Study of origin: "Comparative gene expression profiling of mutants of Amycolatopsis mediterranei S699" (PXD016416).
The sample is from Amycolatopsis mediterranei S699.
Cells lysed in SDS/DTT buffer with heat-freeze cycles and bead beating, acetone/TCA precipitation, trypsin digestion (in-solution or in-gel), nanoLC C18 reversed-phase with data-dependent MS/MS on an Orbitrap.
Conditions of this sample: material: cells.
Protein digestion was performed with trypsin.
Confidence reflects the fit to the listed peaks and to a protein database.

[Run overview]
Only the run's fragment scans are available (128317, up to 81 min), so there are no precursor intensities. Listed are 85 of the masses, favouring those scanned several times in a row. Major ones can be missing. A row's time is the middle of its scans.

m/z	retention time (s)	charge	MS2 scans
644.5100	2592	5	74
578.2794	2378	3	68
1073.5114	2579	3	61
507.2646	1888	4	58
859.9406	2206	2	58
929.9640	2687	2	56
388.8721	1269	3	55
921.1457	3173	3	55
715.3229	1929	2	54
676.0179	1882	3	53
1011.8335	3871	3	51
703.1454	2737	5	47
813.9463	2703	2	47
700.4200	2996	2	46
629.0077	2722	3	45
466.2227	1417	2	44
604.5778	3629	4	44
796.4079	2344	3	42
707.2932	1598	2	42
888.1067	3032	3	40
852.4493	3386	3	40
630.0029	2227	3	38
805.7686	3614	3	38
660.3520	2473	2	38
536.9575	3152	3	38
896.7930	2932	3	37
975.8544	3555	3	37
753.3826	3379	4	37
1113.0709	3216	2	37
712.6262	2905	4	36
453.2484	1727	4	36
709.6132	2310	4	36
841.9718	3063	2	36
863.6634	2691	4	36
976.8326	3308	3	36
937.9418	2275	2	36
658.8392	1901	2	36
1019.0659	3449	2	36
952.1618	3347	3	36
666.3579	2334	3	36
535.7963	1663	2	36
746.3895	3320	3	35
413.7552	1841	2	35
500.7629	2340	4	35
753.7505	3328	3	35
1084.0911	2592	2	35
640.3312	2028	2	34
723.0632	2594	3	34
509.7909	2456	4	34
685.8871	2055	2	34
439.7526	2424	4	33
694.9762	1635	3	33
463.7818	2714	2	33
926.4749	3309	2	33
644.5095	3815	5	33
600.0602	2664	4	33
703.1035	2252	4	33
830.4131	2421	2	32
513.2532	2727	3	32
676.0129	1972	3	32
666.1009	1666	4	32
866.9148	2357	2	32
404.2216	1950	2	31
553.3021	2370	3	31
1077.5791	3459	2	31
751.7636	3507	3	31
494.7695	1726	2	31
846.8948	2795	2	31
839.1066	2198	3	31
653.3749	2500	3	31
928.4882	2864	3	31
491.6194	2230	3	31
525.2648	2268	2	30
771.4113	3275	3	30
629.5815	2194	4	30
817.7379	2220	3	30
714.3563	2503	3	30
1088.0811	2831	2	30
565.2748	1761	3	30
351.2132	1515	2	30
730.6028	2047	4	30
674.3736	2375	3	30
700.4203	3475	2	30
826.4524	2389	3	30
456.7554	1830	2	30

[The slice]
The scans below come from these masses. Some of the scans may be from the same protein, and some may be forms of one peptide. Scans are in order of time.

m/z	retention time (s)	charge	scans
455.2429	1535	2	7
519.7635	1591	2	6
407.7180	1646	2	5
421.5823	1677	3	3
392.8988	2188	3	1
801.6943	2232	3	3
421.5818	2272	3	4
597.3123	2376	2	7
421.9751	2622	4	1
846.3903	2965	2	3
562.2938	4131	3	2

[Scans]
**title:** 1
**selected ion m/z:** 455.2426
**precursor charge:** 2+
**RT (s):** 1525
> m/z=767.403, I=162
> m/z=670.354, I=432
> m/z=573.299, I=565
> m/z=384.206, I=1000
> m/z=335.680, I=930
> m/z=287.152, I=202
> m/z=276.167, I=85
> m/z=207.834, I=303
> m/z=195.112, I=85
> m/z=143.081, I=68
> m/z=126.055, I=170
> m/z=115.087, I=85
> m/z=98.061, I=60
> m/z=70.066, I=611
Proposed sequence: AAPPPAETR
Certainty: 99%
From: uroporphyrinogen-III C-methyltransferase (RAM_02475, A0A9R0NQX2)
Assigned peaks: immonium P at 70.07 | a_2 at 115.09 | b_2 at 143.08 | internal PP at 195.11 | y_2 at 276.17 | y_5 2+ at 287.15 | y_6 2+ at 335.68 | y_7 2+ at 384.21 | y_5 at 573.30 | y_6 at 670.35 | y_7 at 767.40

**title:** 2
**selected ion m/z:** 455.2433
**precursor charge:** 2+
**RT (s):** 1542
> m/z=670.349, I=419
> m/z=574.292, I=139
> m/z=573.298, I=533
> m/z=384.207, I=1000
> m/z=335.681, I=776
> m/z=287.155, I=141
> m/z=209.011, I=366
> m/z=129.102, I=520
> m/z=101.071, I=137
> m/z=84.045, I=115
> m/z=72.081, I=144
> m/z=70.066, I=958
Same precursor as scan 1 and at about the same time. Recurring here: that scan's y_5, y_5 2+, y_6, y_6 2+ and y_7 2+.
Proposed sequence: AAPPPAETR
Certainty: 90%
From: uroporphyrinogen-III C-methyltransferase (RAM_02475, A0A9R0NQX2)
Assigned peaks: immonium P at 70.07 | immonium E-H2O at 84.05 | y_5 2+ at 287.16 | y_6 2+ at 335.68 | y_7 2+ at 384.21 | y_5 at 573.30 | y_6 at 670.35

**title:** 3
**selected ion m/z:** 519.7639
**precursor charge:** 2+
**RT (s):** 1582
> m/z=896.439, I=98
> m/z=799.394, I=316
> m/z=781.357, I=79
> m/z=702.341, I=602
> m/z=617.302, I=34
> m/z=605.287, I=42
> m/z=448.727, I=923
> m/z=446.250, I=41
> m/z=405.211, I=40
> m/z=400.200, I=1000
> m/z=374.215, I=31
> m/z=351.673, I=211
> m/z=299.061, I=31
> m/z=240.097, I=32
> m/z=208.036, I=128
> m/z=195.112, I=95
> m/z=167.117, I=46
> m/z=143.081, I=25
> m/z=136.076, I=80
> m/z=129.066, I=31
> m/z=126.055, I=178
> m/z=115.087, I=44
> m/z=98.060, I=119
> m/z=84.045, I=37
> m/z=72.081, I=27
Against scan 2, the neutral mass is about 129.04 Da heavier. Shifted by that mass, divided by the ion's charge: scan 2's y_5 to 702.34 (y_6 here), y_5 2+ to 351.67 (y_6 2+ here), y_6 to 799.39 (y_7 here), y_6 2+ to 400.20 (y_7 2+ here), y_7 2+ to 448.73 (y_8 2+ here).
Proposed sequence: AAPPPAETRE
Certainty: 99%
From: uroporphyrinogen-III C-methyltransferase (RAM_02475, A0A9R0NQX2)
Assigned peaks: immonium E-H2O at 84.05 | a_2 at 115.09 | b_2 at 143.08 | internal PP-CO at 167.12 | internal PP at 195.11 | y_6 2+ at 351.67 | y_7 2+ at 400.20 | y_3 at 405.21 | y_8 2+ at 448.73 | y_5 at 605.29 | y_6 at 702.34 | y_7 at 799.39 | y_8 at 896.44

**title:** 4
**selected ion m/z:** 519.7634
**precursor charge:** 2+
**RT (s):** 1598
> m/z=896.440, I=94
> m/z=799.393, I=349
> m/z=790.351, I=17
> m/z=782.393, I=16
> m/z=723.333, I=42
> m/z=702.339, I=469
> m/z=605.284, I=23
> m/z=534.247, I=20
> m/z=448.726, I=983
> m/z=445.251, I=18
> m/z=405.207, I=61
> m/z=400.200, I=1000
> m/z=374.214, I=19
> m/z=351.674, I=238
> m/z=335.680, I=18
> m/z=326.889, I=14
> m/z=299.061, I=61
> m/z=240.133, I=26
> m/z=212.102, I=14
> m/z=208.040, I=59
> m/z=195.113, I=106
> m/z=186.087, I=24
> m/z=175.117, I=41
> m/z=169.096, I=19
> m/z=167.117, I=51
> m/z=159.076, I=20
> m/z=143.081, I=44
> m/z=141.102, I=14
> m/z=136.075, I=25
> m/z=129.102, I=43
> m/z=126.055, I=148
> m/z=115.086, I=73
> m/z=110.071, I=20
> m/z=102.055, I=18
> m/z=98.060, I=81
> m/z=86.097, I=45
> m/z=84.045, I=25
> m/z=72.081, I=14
Same precursor as scan 3 and at about the same time. Shared peaks include that scan's y_3, y_5, y_6, y_6 2+, y_7, y_7 2+, y_8 and y_8 2+.
Proposed sequence: AAPPPAETRE
Certainty: 99%
From: uroporphyrinogen-III C-methyltransferase (RAM_02475, A0A9R0NQX2)
Assigned peaks: immonium E-H2O at 84.05 | immonium E at 102.06 | a_2 at 115.09 | internal AP-CO at 141.10 | b_2 at 143.08 | internal PP-CO at 167.12 | internal AP at 169.10 | internal PP at 195.11 | b_3 at 240.13 | y_6 2+ at 351.67 | y_7 2+ at 400.20 | y_3 at 405.21 | y_8 2+ at 448.73 | y_4 at 534.25 | y_5 at 605.28 | y_6 at 702.34 | y_7 at 799.39 | y_8 at 896.44

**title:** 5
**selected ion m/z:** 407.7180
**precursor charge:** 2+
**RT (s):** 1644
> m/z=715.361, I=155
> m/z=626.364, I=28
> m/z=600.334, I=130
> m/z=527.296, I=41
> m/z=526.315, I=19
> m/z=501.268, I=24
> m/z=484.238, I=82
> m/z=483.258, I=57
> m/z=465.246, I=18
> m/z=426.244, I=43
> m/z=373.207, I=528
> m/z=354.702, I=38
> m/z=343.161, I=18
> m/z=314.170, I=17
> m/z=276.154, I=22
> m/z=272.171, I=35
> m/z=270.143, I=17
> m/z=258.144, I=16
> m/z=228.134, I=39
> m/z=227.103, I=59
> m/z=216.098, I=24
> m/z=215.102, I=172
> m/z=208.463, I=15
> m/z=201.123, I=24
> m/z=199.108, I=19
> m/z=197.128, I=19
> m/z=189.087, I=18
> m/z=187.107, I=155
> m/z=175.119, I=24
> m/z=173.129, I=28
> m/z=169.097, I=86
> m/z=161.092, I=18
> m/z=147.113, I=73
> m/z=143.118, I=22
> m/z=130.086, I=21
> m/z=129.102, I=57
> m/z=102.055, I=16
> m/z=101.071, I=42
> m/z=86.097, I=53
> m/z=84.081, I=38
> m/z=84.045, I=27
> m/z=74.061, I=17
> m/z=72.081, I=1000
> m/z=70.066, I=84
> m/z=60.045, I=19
Proposed sequence: VDVQPEK
Certainty: 99%
From: uroporphyrinogen-III C-methyltransferase (RAM_02475, A0A9R0NQX2)
Assigned peaks: immonium P at 70.07 | immonium V at 72.08 | immonium E-H2O at 84.05 | immonium K-NH3 at 84.08 | immonium Q at 101.07 | immonium E at 102.06 | y_1-H2O at 129.10 | y_1-NH3 at 130.09 | y_1 at 147.11 | a_2 at 187.11 | internal PE-CO at 199.11 | b_2 at 215.10 | internal PE at 227.10 | internal VQ at 228.13 | y_2-H2O at 258.14 | y_2 at 276.15 | b_3 at 314.17 | internal DVQ at 343.16 | y_3 at 373.21 | y_4-H2O at 483.26 | y_4-NH3 at 484.24 | y_4 at 501.27 | y_5 at 600.33 | y_6 at 715.36

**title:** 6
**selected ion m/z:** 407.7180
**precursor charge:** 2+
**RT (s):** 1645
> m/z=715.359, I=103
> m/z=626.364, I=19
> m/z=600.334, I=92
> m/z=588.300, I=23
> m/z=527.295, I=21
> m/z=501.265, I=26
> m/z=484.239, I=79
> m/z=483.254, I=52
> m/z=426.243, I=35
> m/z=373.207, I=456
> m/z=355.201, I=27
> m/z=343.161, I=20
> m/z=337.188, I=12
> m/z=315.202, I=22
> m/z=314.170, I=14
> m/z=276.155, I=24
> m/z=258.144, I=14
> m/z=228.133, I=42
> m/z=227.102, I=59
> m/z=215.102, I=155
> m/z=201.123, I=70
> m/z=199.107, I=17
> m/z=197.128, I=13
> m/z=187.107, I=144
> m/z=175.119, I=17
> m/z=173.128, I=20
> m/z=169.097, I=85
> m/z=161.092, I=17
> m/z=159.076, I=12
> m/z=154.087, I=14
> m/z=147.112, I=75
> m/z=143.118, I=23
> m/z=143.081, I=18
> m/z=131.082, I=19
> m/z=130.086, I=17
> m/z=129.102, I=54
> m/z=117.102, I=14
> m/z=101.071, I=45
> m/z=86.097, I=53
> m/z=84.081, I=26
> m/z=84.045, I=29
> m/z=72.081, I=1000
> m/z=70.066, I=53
The same precursor as scan 5 and at about the same time. Recurring here: that scan's b_2, b_3, y_1, y_2, y_3, y_4, y_5 and y_6.
Proposed sequence: VDVQPEK
Certainty: 99%
From: uroporphyrinogen-III C-methyltransferase (RAM_02475, A0A9R0NQX2)
Assigned peaks: immonium P at 70.07 | immonium V at 72.08 | immonium E-H2O at 84.05 | immonium K-NH3 at 84.08 | immonium Q at 101.07 | y_1-H2O at 129.10 | y_1-NH3 at 130.09 | y_1 at 147.11 | a_2 at 187.11 | internal PE-CO at 199.11 | b_2 at 215.10 | internal PE at 227.10 | internal VQ at 228.13 | y_2-H2O at 258.14 | y_2 at 276.16 | b_3 at 314.17 | internal DVQ at 343.16 | y_3-H2O at 355.20 | y_3 at 373.21 | y_4-H2O at 483.25 | y_4-NH3 at 484.24 | y_4 at 501.27 | y_5 at 600.33 | y_6 at 715.36

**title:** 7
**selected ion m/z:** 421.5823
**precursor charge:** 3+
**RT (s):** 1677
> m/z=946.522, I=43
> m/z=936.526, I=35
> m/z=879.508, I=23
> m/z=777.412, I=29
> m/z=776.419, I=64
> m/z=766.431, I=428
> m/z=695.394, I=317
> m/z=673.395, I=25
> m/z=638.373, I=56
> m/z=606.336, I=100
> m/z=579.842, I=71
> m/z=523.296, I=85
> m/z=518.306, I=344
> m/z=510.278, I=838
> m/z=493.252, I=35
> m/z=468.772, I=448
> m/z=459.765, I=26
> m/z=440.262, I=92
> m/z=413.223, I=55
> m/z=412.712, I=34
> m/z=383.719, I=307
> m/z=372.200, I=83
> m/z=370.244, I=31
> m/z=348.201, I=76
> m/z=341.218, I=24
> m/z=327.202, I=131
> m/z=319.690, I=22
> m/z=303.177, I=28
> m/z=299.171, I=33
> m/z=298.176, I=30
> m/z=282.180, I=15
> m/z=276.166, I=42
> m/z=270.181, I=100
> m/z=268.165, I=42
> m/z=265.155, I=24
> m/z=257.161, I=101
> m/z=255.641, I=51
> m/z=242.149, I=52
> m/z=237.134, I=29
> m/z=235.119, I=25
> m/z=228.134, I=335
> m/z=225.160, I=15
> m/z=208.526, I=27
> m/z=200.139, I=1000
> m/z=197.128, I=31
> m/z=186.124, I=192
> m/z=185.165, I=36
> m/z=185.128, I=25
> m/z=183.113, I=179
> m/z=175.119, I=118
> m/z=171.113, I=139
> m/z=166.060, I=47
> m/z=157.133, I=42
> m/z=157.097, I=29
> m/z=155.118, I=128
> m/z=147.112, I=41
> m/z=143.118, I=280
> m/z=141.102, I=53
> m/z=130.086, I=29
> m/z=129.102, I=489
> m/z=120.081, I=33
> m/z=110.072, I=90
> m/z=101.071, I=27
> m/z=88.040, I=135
Proposed sequence: NLVGIAGKPHTR
Certainty: 99%
From: uroporphyrinogen-III C-methyltransferase (RAM_02475, A0A9R0NQX2)
Assigned peaks: immonium H at 110.07 | internal VG-CO at 129.10 | internal GI-CO at 143.12 | internal VG at 157.10 | internal IA-CO at 157.13 | internal GI at 171.11 | y_1 at 175.12 | internal IA at 185.13 | internal GK at 186.12 | a_2 at 200.14 | b_2 at 228.13 | internal PH at 235.12 | internal GIA at 242.15 | y_4 2+ at 255.64 | internal AGK at 257.16 | internal LVG at 270.18 | y_2 at 276.17 | internal GIAG at 299.17 | y_5 2+ at 319.69 | b_3 at 327.20 | internal VGIA at 341.22 | y_6 2+ at 348.20 | internal IAGK at 370.24 | y_7 2+ at 383.72 | y_3 at 413.22 | y_8 2+ at 440.26 | y_9-H2O 2+ at 459.77 | y_9 2+ at 468.77 | y_4-NH3 at 493.25 | y_4 at 510.28 | y_10 2+ at 518.31 | y_5 at 638.37 | y_6 at 695.39 | y_7 at 766.43 | y_8 at 879.51

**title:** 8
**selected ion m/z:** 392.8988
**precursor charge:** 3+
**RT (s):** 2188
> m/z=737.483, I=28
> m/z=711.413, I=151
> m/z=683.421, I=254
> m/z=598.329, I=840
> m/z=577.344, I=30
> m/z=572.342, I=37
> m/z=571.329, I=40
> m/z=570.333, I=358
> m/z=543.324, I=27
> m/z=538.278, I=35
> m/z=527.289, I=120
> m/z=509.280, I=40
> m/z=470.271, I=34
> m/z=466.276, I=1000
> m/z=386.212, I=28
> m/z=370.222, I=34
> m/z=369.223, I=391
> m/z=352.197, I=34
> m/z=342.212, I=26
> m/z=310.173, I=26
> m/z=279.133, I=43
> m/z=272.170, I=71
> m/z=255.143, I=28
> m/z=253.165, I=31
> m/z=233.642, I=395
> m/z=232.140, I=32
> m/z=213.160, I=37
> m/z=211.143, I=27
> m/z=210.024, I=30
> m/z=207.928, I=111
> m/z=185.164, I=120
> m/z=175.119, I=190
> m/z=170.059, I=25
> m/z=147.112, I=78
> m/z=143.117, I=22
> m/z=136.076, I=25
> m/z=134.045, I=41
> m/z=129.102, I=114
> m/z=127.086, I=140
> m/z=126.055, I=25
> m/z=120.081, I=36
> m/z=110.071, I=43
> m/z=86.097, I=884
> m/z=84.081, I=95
Proposed sequence: LRAEGALPPPR
Certainty: 99%
From: uroporphyrinogen-III C-methyltransferase (RAM_02475, A0A9R0NQX2)
Assigned peaks: immonium L/I at 86.10 | b_2-NH3 2+ at 127.09 | y_1 at 175.12 | internal LP at 211.14 | y_4 2+ at 233.64 | b_2-NH3 at 253.17 | y_2-NH3 at 255.14 | y_2 at 272.17 | y_3-NH3 at 352.20 | y_3 at 369.22 | y_4 at 466.28 | b_4 at 470.27 | b_5-H2O at 509.28 | b_5 at 527.29 | a_6 at 570.33 | b_6 at 598.33 | a_7 at 683.42 | b_7 at 711.41

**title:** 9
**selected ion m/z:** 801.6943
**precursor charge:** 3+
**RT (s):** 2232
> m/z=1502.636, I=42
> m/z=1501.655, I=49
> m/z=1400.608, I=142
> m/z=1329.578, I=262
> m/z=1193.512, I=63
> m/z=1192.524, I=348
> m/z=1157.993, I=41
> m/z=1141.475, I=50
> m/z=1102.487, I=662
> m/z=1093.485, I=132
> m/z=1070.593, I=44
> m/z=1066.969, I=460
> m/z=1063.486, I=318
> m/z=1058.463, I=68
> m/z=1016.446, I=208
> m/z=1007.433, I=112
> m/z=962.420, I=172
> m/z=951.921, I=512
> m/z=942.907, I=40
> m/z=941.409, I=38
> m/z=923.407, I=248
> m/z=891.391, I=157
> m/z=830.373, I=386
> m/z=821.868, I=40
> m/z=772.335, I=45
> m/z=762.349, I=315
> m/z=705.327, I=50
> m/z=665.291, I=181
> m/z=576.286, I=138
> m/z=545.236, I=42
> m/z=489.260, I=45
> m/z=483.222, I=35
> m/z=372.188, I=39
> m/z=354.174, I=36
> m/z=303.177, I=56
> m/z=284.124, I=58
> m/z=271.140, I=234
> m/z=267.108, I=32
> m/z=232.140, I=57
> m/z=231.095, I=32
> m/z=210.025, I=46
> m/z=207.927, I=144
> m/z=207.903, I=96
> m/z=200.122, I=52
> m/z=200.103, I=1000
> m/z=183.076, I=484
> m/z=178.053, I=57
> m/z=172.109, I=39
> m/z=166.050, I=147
Proposed sequence: AQATEGWGTTAHETAEGESWAGR
Certainty: 99%
From: DUF5709 domain-containing protein (RAM_38625, A0A9R0P4R6)
Assigned peaks: a_2 at 172.11 | b_2-NH3 at 183.08 | b_2 at 200.10 | internal TE at 231.10 | y_2 at 232.14 | internal HE at 267.11 | b_3 at 271.14 | y_3 at 303.18 | b_4-H2O at 354.17 | b_4 at 372.19 | b_5-H2O at 483.22 | y_4 at 489.26 | y_5 at 576.29 | y_12 2+ at 665.29 | y_6 at 705.33 | y_7 at 762.35 | y_16-NH3 2+ at 821.87 | y_16 2+ at 830.37 | y_8 at 891.39 | y_17 2+ at 923.41 | y_18-H2O 2+ at 942.91 | y_18 2+ at 951.92 | y_9 at 962.42 | y_19-H2O 2+ at 1007.43 | y_19 2+ at 1016.45 | y_20-NH3 2+ at 1058.46 | y_10 at 1063.49 | y_20 2+ at 1066.97 | y_21-H2O 2+ at 1093.49 | y_21 2+ at 1102.49 | y_22-NH3 2+ at 1157.99 | y_11 at 1192.52 | b_12-H2O at 1193.51 | y_12 at 1329.58 | y_13 at 1400.61 | y_14 at 1501.66

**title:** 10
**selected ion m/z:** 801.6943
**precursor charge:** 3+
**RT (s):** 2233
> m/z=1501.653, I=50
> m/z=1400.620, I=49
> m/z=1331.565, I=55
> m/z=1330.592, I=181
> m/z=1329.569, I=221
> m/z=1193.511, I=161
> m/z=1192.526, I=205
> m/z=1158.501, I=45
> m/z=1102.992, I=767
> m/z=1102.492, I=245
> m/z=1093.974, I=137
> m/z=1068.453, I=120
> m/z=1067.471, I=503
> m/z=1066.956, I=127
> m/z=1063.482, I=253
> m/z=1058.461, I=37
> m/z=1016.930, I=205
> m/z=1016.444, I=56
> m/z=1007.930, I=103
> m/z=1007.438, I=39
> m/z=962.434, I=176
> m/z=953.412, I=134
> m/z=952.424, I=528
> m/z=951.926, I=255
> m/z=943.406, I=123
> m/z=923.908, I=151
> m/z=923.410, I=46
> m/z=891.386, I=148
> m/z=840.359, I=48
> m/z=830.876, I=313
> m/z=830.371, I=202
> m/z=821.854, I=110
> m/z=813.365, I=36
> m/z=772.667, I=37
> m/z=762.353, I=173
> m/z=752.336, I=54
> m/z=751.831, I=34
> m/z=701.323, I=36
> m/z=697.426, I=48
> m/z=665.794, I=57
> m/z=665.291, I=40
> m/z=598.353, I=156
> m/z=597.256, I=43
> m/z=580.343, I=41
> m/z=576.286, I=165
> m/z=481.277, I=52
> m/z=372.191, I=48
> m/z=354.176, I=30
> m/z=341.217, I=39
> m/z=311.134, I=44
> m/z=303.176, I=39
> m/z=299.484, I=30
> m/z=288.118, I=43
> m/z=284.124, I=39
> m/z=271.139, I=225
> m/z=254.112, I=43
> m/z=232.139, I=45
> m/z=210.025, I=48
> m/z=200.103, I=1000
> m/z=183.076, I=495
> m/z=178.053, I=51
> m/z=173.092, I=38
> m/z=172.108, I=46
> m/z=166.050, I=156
Same precursor as scan 9 and at about the same time. The peaks in common include that scan's y_13, y_14, y_16 2+, y_17 2+, y_18 2+, y_19 2+, y_20 2+ and y_21 2+.
Proposed sequence: AQATEGWGTTAHETAEGESWAGR
Certainty: 99%
From: DUF5709 domain-containing protein (RAM_38625, A0A9R0P4R6)
Assigned peaks: a_2 at 172.11 | internal AT at 173.09 | b_2-NH3 at 183.08 | b_2 at 200.10 | y_2 at 232.14 | b_3-NH3 at 254.11 | b_3 at 271.14 | internal TEG at 288.12 | y_3 at 303.18 | b_4-H2O at 354.18 | b_4 at 372.19 | y_5 at 576.29 | y_12 2+ at 665.29 | y_12 2+ M+1 at 665.79 | y_7 at 762.35 | y_16-NH3 2+ at 821.85 | y_16 2+ at 830.37 | y_16 2+ M+1 at 830.88 | y_8 at 891.39 | y_17 2+ at 923.41 | y_18-NH3 2+ at 943.41 | y_18 2+ at 951.93 | y_18 2+ M+1 at 952.42 | y_9 at 962.43 | y_19-H2O 2+ at 1007.44 | y_19-NH3 2+ at 1007.93 | y_19 2+ at 1016.44 | y_20-NH3 2+ at 1058.46 | y_10 at 1063.48 | y_20 2+ at 1066.96 | y_21-NH3 2+ at 1093.97 | y_21 2+ at 1102.49 | y_11 at 1192.53 | b_12-H2O at 1193.51 | y_12 at 1329.57 | y_13 at 1400.62 | y_14 at 1501.65

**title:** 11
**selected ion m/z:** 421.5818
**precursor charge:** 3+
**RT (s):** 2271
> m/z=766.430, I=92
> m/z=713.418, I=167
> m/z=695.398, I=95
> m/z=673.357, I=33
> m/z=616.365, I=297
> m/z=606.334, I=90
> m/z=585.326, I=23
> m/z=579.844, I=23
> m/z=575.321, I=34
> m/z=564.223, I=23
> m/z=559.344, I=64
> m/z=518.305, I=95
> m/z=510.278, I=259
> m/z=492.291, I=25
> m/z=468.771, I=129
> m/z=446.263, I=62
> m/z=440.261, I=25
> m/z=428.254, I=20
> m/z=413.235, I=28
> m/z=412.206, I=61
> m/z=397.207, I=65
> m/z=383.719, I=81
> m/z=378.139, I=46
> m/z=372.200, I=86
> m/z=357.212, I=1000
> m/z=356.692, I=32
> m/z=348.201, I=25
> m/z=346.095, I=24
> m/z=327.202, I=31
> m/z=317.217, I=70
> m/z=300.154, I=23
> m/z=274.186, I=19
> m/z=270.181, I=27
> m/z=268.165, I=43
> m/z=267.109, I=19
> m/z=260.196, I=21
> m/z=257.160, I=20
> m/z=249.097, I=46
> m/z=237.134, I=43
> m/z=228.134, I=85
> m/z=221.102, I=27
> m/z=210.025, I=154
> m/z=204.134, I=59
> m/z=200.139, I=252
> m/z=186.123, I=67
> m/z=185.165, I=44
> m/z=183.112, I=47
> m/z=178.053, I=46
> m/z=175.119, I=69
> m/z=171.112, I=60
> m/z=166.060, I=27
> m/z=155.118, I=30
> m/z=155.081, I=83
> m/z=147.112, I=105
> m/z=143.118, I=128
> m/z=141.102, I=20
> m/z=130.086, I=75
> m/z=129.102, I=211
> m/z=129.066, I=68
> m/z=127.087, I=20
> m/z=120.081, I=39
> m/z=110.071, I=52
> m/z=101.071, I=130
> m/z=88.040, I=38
Same precursor as scan 7, but 10 min later. Shared peaks include scan 7's y_4, y_6, y_6 2+, y_7, y_7 2+, y_8 2+, y_9 2+ and y_10 2+.
Proposed sequence: NLVGIAGKPHTR
Certainty: 99%
From: uroporphyrinogen-III C-methyltransferase (RAM_02475, A0A9R0NQX2)
Assigned peaks: immonium H at 110.07 | y_1 at 175.12 | a_2 at 200.14 | b_2 at 228.13 | internal AGK at 257.16 | internal LVG at 270.18 | b_3 at 327.20 | y_6 2+ at 348.20 | y_7 2+ at 383.72 | y_8 2+ at 440.26 | y_9 2+ at 468.77 | y_4 at 510.28 | y_10 2+ at 518.31 | y_6 at 695.40 | y_7 at 766.43

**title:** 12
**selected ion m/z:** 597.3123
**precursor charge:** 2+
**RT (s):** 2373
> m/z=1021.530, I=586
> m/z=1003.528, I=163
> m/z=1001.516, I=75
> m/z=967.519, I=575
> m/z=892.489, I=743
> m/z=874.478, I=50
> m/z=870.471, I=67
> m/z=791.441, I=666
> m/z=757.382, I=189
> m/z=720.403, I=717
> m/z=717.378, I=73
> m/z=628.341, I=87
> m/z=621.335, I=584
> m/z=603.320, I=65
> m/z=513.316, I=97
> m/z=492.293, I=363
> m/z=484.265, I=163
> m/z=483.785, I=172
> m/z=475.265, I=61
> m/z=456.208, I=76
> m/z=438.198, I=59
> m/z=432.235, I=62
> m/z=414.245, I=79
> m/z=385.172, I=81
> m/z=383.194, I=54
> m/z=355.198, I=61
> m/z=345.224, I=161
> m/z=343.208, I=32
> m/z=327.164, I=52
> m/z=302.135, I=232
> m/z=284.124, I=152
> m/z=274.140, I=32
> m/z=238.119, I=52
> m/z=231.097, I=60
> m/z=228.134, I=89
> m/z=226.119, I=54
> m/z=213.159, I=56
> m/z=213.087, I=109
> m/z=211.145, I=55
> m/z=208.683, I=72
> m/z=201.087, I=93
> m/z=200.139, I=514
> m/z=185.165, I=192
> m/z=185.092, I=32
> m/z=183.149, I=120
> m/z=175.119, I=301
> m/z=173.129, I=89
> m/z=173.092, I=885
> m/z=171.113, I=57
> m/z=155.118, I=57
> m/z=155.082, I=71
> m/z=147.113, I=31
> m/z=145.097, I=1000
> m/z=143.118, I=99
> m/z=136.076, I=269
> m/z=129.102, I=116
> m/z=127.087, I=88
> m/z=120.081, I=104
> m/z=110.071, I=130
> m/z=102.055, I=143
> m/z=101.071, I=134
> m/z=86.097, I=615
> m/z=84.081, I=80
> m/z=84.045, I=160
Proposed sequence: TAETAVEFGLR
Certainty: 99%
From: uroporphyrinogen-III C-methyltransferase (RAM_02475, A0A9R0NQX2)
Assigned peaks: immonium E-H2O at 84.05 | immonium L/I at 86.10 | immonium E at 102.06 | immonium F at 120.08 | internal AV-CO at 143.12 | a_2 at 145.10 | b_2-H2O at 155.08 | internal AV at 171.11 | b_2 at 173.09 | y_1 at 175.12 | internal AE at 201.09 | internal ET-H2O at 213.09 | internal ET at 231.10 | a_3 at 274.14 | b_3-H2O at 284.12 | b_3 at 302.14 | y_3 at 345.22 | b_4-H2O at 385.17 | b_5-H2O at 456.21 | y_4-NH3 at 475.27 | y_4 at 492.29 | y_5-H2O at 603.32 | y_5 at 621.34 | y_6 at 720.40 | y_7 at 791.44 | y_8-H2O at 874.48 | y_8 at 892.49 | y_9-H2O at 1003.53 | y_9 at 1021.53

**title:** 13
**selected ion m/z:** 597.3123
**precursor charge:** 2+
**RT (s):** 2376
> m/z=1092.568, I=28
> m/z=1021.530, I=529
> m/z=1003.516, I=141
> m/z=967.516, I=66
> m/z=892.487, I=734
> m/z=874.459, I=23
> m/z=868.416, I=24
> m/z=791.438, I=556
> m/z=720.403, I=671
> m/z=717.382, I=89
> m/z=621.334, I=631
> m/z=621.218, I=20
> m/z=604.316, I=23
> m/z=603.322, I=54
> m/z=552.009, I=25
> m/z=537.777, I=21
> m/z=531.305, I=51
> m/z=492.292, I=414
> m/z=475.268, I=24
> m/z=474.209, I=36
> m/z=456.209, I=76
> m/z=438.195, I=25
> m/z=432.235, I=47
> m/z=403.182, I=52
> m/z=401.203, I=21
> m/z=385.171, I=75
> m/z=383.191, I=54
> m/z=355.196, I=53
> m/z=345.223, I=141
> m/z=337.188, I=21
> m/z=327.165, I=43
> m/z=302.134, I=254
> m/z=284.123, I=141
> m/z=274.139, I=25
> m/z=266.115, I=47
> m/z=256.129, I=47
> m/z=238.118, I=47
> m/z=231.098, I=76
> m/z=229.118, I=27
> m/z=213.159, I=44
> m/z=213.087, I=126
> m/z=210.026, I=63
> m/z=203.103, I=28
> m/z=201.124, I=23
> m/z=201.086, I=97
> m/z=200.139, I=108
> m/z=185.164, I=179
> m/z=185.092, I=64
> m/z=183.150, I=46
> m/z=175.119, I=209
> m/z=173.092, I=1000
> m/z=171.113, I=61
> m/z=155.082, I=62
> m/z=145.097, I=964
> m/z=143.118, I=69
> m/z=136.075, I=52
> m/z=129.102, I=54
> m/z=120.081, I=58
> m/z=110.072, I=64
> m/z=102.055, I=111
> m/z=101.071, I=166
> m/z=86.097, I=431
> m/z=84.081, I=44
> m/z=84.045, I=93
Same precursor as scan 12 and at about the same time. Shared peaks include that scan's y_1, y_3, y_4, y_5, y_6, y_7, y_8 and y_9.
Proposed sequence: TAETAVEFGLR
Certainty: 99%
From: uroporphyrinogen-III C-methyltransferase (RAM_02475, A0A9R0NQX2)
Assigned peaks: immonium E-H2O at 84.05 | immonium L/I at 86.10 | immonium E at 102.06 | immonium F at 120.08 | internal AV-CO at 143.12 | a_2 at 145.10 | b_2-H2O at 155.08 | internal AV at 171.11 | b_2 at 173.09 | y_1 at 175.12 | internal AE at 201.09 | internal VE-CO at 201.12 | internal ET-CO at 203.10 | internal ET-H2O at 213.09 | internal VE at 229.12 | internal ET at 231.10 | a_3 at 274.14 | b_3-H2O at 284.12 | b_3 at 302.13 | y_3 at 345.22 | b_4-H2O at 385.17 | internal ETAV at 401.20 | b_4 at 403.18 | b_5-H2O at 456.21 | y_4-NH3 at 475.27 | y_4 at 492.29 | y_10-H2O 2+ at 537.78 | y_5-H2O at 603.32 | y_5 at 621.33 | y_6 at 720.40 | y_7 at 791.44 | y_8 at 892.49 | y_9-H2O at 1003.52 | y_9 at 1021.53 | y_10 at 1092.57

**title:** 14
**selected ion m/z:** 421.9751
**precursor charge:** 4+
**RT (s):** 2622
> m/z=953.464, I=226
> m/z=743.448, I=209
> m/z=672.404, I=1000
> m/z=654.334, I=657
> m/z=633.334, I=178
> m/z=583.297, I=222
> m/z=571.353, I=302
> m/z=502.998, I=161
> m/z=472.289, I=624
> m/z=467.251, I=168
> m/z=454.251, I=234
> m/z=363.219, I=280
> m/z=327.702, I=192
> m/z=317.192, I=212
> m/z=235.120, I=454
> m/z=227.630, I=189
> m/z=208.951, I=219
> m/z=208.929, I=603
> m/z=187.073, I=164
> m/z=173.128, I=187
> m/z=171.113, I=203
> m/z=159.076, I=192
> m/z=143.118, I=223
Proposed sequence: ADVPHLVDALAEHAAR
Certainty: 99%
From: uroporphyrinogen-III C-methyltransferase (RAM_02475, A0A9R0NQX2)
Assigned peaks: a_2 at 159.08 | b_2 at 187.07 | y_4 2+ at 227.63 | y_3 at 317.19 | y_4 at 454.25 | y_13 3+ at 467.25 | y_5 at 583.30 | b_6 at 633.33 | y_6 at 654.33 | y_9 at 953.46

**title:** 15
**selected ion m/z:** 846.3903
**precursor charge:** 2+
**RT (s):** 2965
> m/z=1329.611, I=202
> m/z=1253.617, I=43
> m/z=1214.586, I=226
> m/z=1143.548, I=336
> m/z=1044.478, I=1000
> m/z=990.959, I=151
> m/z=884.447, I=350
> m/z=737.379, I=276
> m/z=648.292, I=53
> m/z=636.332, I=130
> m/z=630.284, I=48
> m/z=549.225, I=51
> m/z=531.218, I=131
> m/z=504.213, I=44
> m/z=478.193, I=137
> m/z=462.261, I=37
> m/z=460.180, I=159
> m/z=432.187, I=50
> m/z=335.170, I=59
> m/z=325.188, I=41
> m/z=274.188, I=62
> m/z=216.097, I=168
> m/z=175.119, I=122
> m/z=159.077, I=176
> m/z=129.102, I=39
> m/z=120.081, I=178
Proposed sequence: TGGFDAVC[Carbamidomethyl]FTSSSTVR
Certainty: 99%
From: uroporphyrinogen-III C-methyltransferase (RAM_02475, A0A9R0NQX2)
Assigned peaks: immonium F at 120.08 | b_2 at 159.08 | y_1 at 175.12 | b_3 at 216.10 | y_2 at 274.19 | b_5-H2O at 460.18 | b_5 at 478.19 | b_6-H2O at 531.22 | b_7-H2O at 630.28 | y_6 at 636.33 | y_7 at 737.38 | y_8 at 884.45 | y_9 at 1044.48 | y_10 at 1143.55 | y_11 at 1214.59 | y_12 at 1329.61

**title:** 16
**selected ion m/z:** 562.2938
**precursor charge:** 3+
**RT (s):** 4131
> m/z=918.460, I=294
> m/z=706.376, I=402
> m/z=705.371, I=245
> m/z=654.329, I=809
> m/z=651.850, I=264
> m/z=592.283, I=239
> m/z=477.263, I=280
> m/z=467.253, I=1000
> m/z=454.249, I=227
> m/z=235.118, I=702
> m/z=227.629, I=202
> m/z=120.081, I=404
The same neutral mass as scan 14, at another charge, but 25 min later. Shared peaks include that scan's y_4, y_4 2+, y_6 and y_13 3+.
Proposed sequence: ADVPHLVDALAEHAAR
Certainty: 90%
From: uroporphyrinogen-III C-methyltransferase (RAM_02475, A0A9R0NQX2)
Assigned peaks: y_4 2+ at 227.63 | y_4 at 454.25 | y_13 3+ at 467.25 | y_12 2+ at 651.85 | y_6 at 654.33 | b_9 at 918.46

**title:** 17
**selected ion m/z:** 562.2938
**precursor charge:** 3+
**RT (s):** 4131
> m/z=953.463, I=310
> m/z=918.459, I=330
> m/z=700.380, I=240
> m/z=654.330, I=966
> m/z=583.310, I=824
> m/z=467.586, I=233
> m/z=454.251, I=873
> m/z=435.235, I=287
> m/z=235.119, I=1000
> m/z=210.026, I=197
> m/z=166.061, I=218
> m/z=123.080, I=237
Same precursor as scan 16 and at about the same time. Recurring here: that scan's b_9, y_4 and y_6.
Proposed sequence: ADVPHLVDALAEHAAR
Certainty: 90%
From: uroporphyrinogen-III C-methyltransferase (RAM_02475, A0A9R0NQX2)
Assigned peaks: internal PH at 235.12 | y_4 at 454.25 | y_11 2+ at 583.31 | y_6 at 654.33 | y_13 2+ at 700.38 | b_9 at 918.46 | y_9 at 953.46

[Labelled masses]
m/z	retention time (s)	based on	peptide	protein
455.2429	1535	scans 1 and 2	AAPPPAETR	uroporphyrinogen-III C-methyltransferase (A0A9R0NQX2)
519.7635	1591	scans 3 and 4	AAPPPAETRE	uroporphyrinogen-III C-methyltransferase (A0A9R0NQX2)
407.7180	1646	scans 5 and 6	VDVQPEK	uroporphyrinogen-III C-methyltransferase (A0A9R0NQX2)
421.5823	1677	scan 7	NLVGIAGKPHTR	uroporphyrinogen-III C-methyltransferase (A0A9R0NQX2)
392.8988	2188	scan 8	LRAEGALPPPR	uroporphyrinogen-III C-methyltransferase (A0A9R0NQX2)
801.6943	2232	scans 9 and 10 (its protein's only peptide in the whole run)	AQATEGWGTTAHETAEGESWAGR	DUF5709 domain-containing protein (A0A9R0P4R6) (rests on one peptide)
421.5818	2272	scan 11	NLVGIAGKPHTR	uroporphyrinogen-III C-methyltransferase (A0A9R0NQX2)
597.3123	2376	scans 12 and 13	TAETAVEFGLR	uroporphyrinogen-III C-methyltransferase (A0A9R0NQX2)
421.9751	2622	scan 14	ADVPHLVDALAEHAAR	uroporphyrinogen-III C-methyltransferase (A0A9R0NQX2)
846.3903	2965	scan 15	TGGFDAVC[Carbamidomethyl]FTSSSTVR	uroporphyrinogen-III C-methyltransferase (A0A9R0NQX2)
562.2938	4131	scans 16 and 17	ADVPHLVDALAEHAAR	uroporphyrinogen-III C-methyltransferase (A0A9R0NQX2)

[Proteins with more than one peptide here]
- Scans 1, 2, 3, 4, 5, 6, 7, 8, 11, 12, 13, 14, 15, 16 and 17: 8 peptides of uroporphyrinogen-III C-methyltransferase (RAM_02475, A0A9R0NQX2). These scans cover residues 408-417, 421-448 and 458-502 of its 510 residues.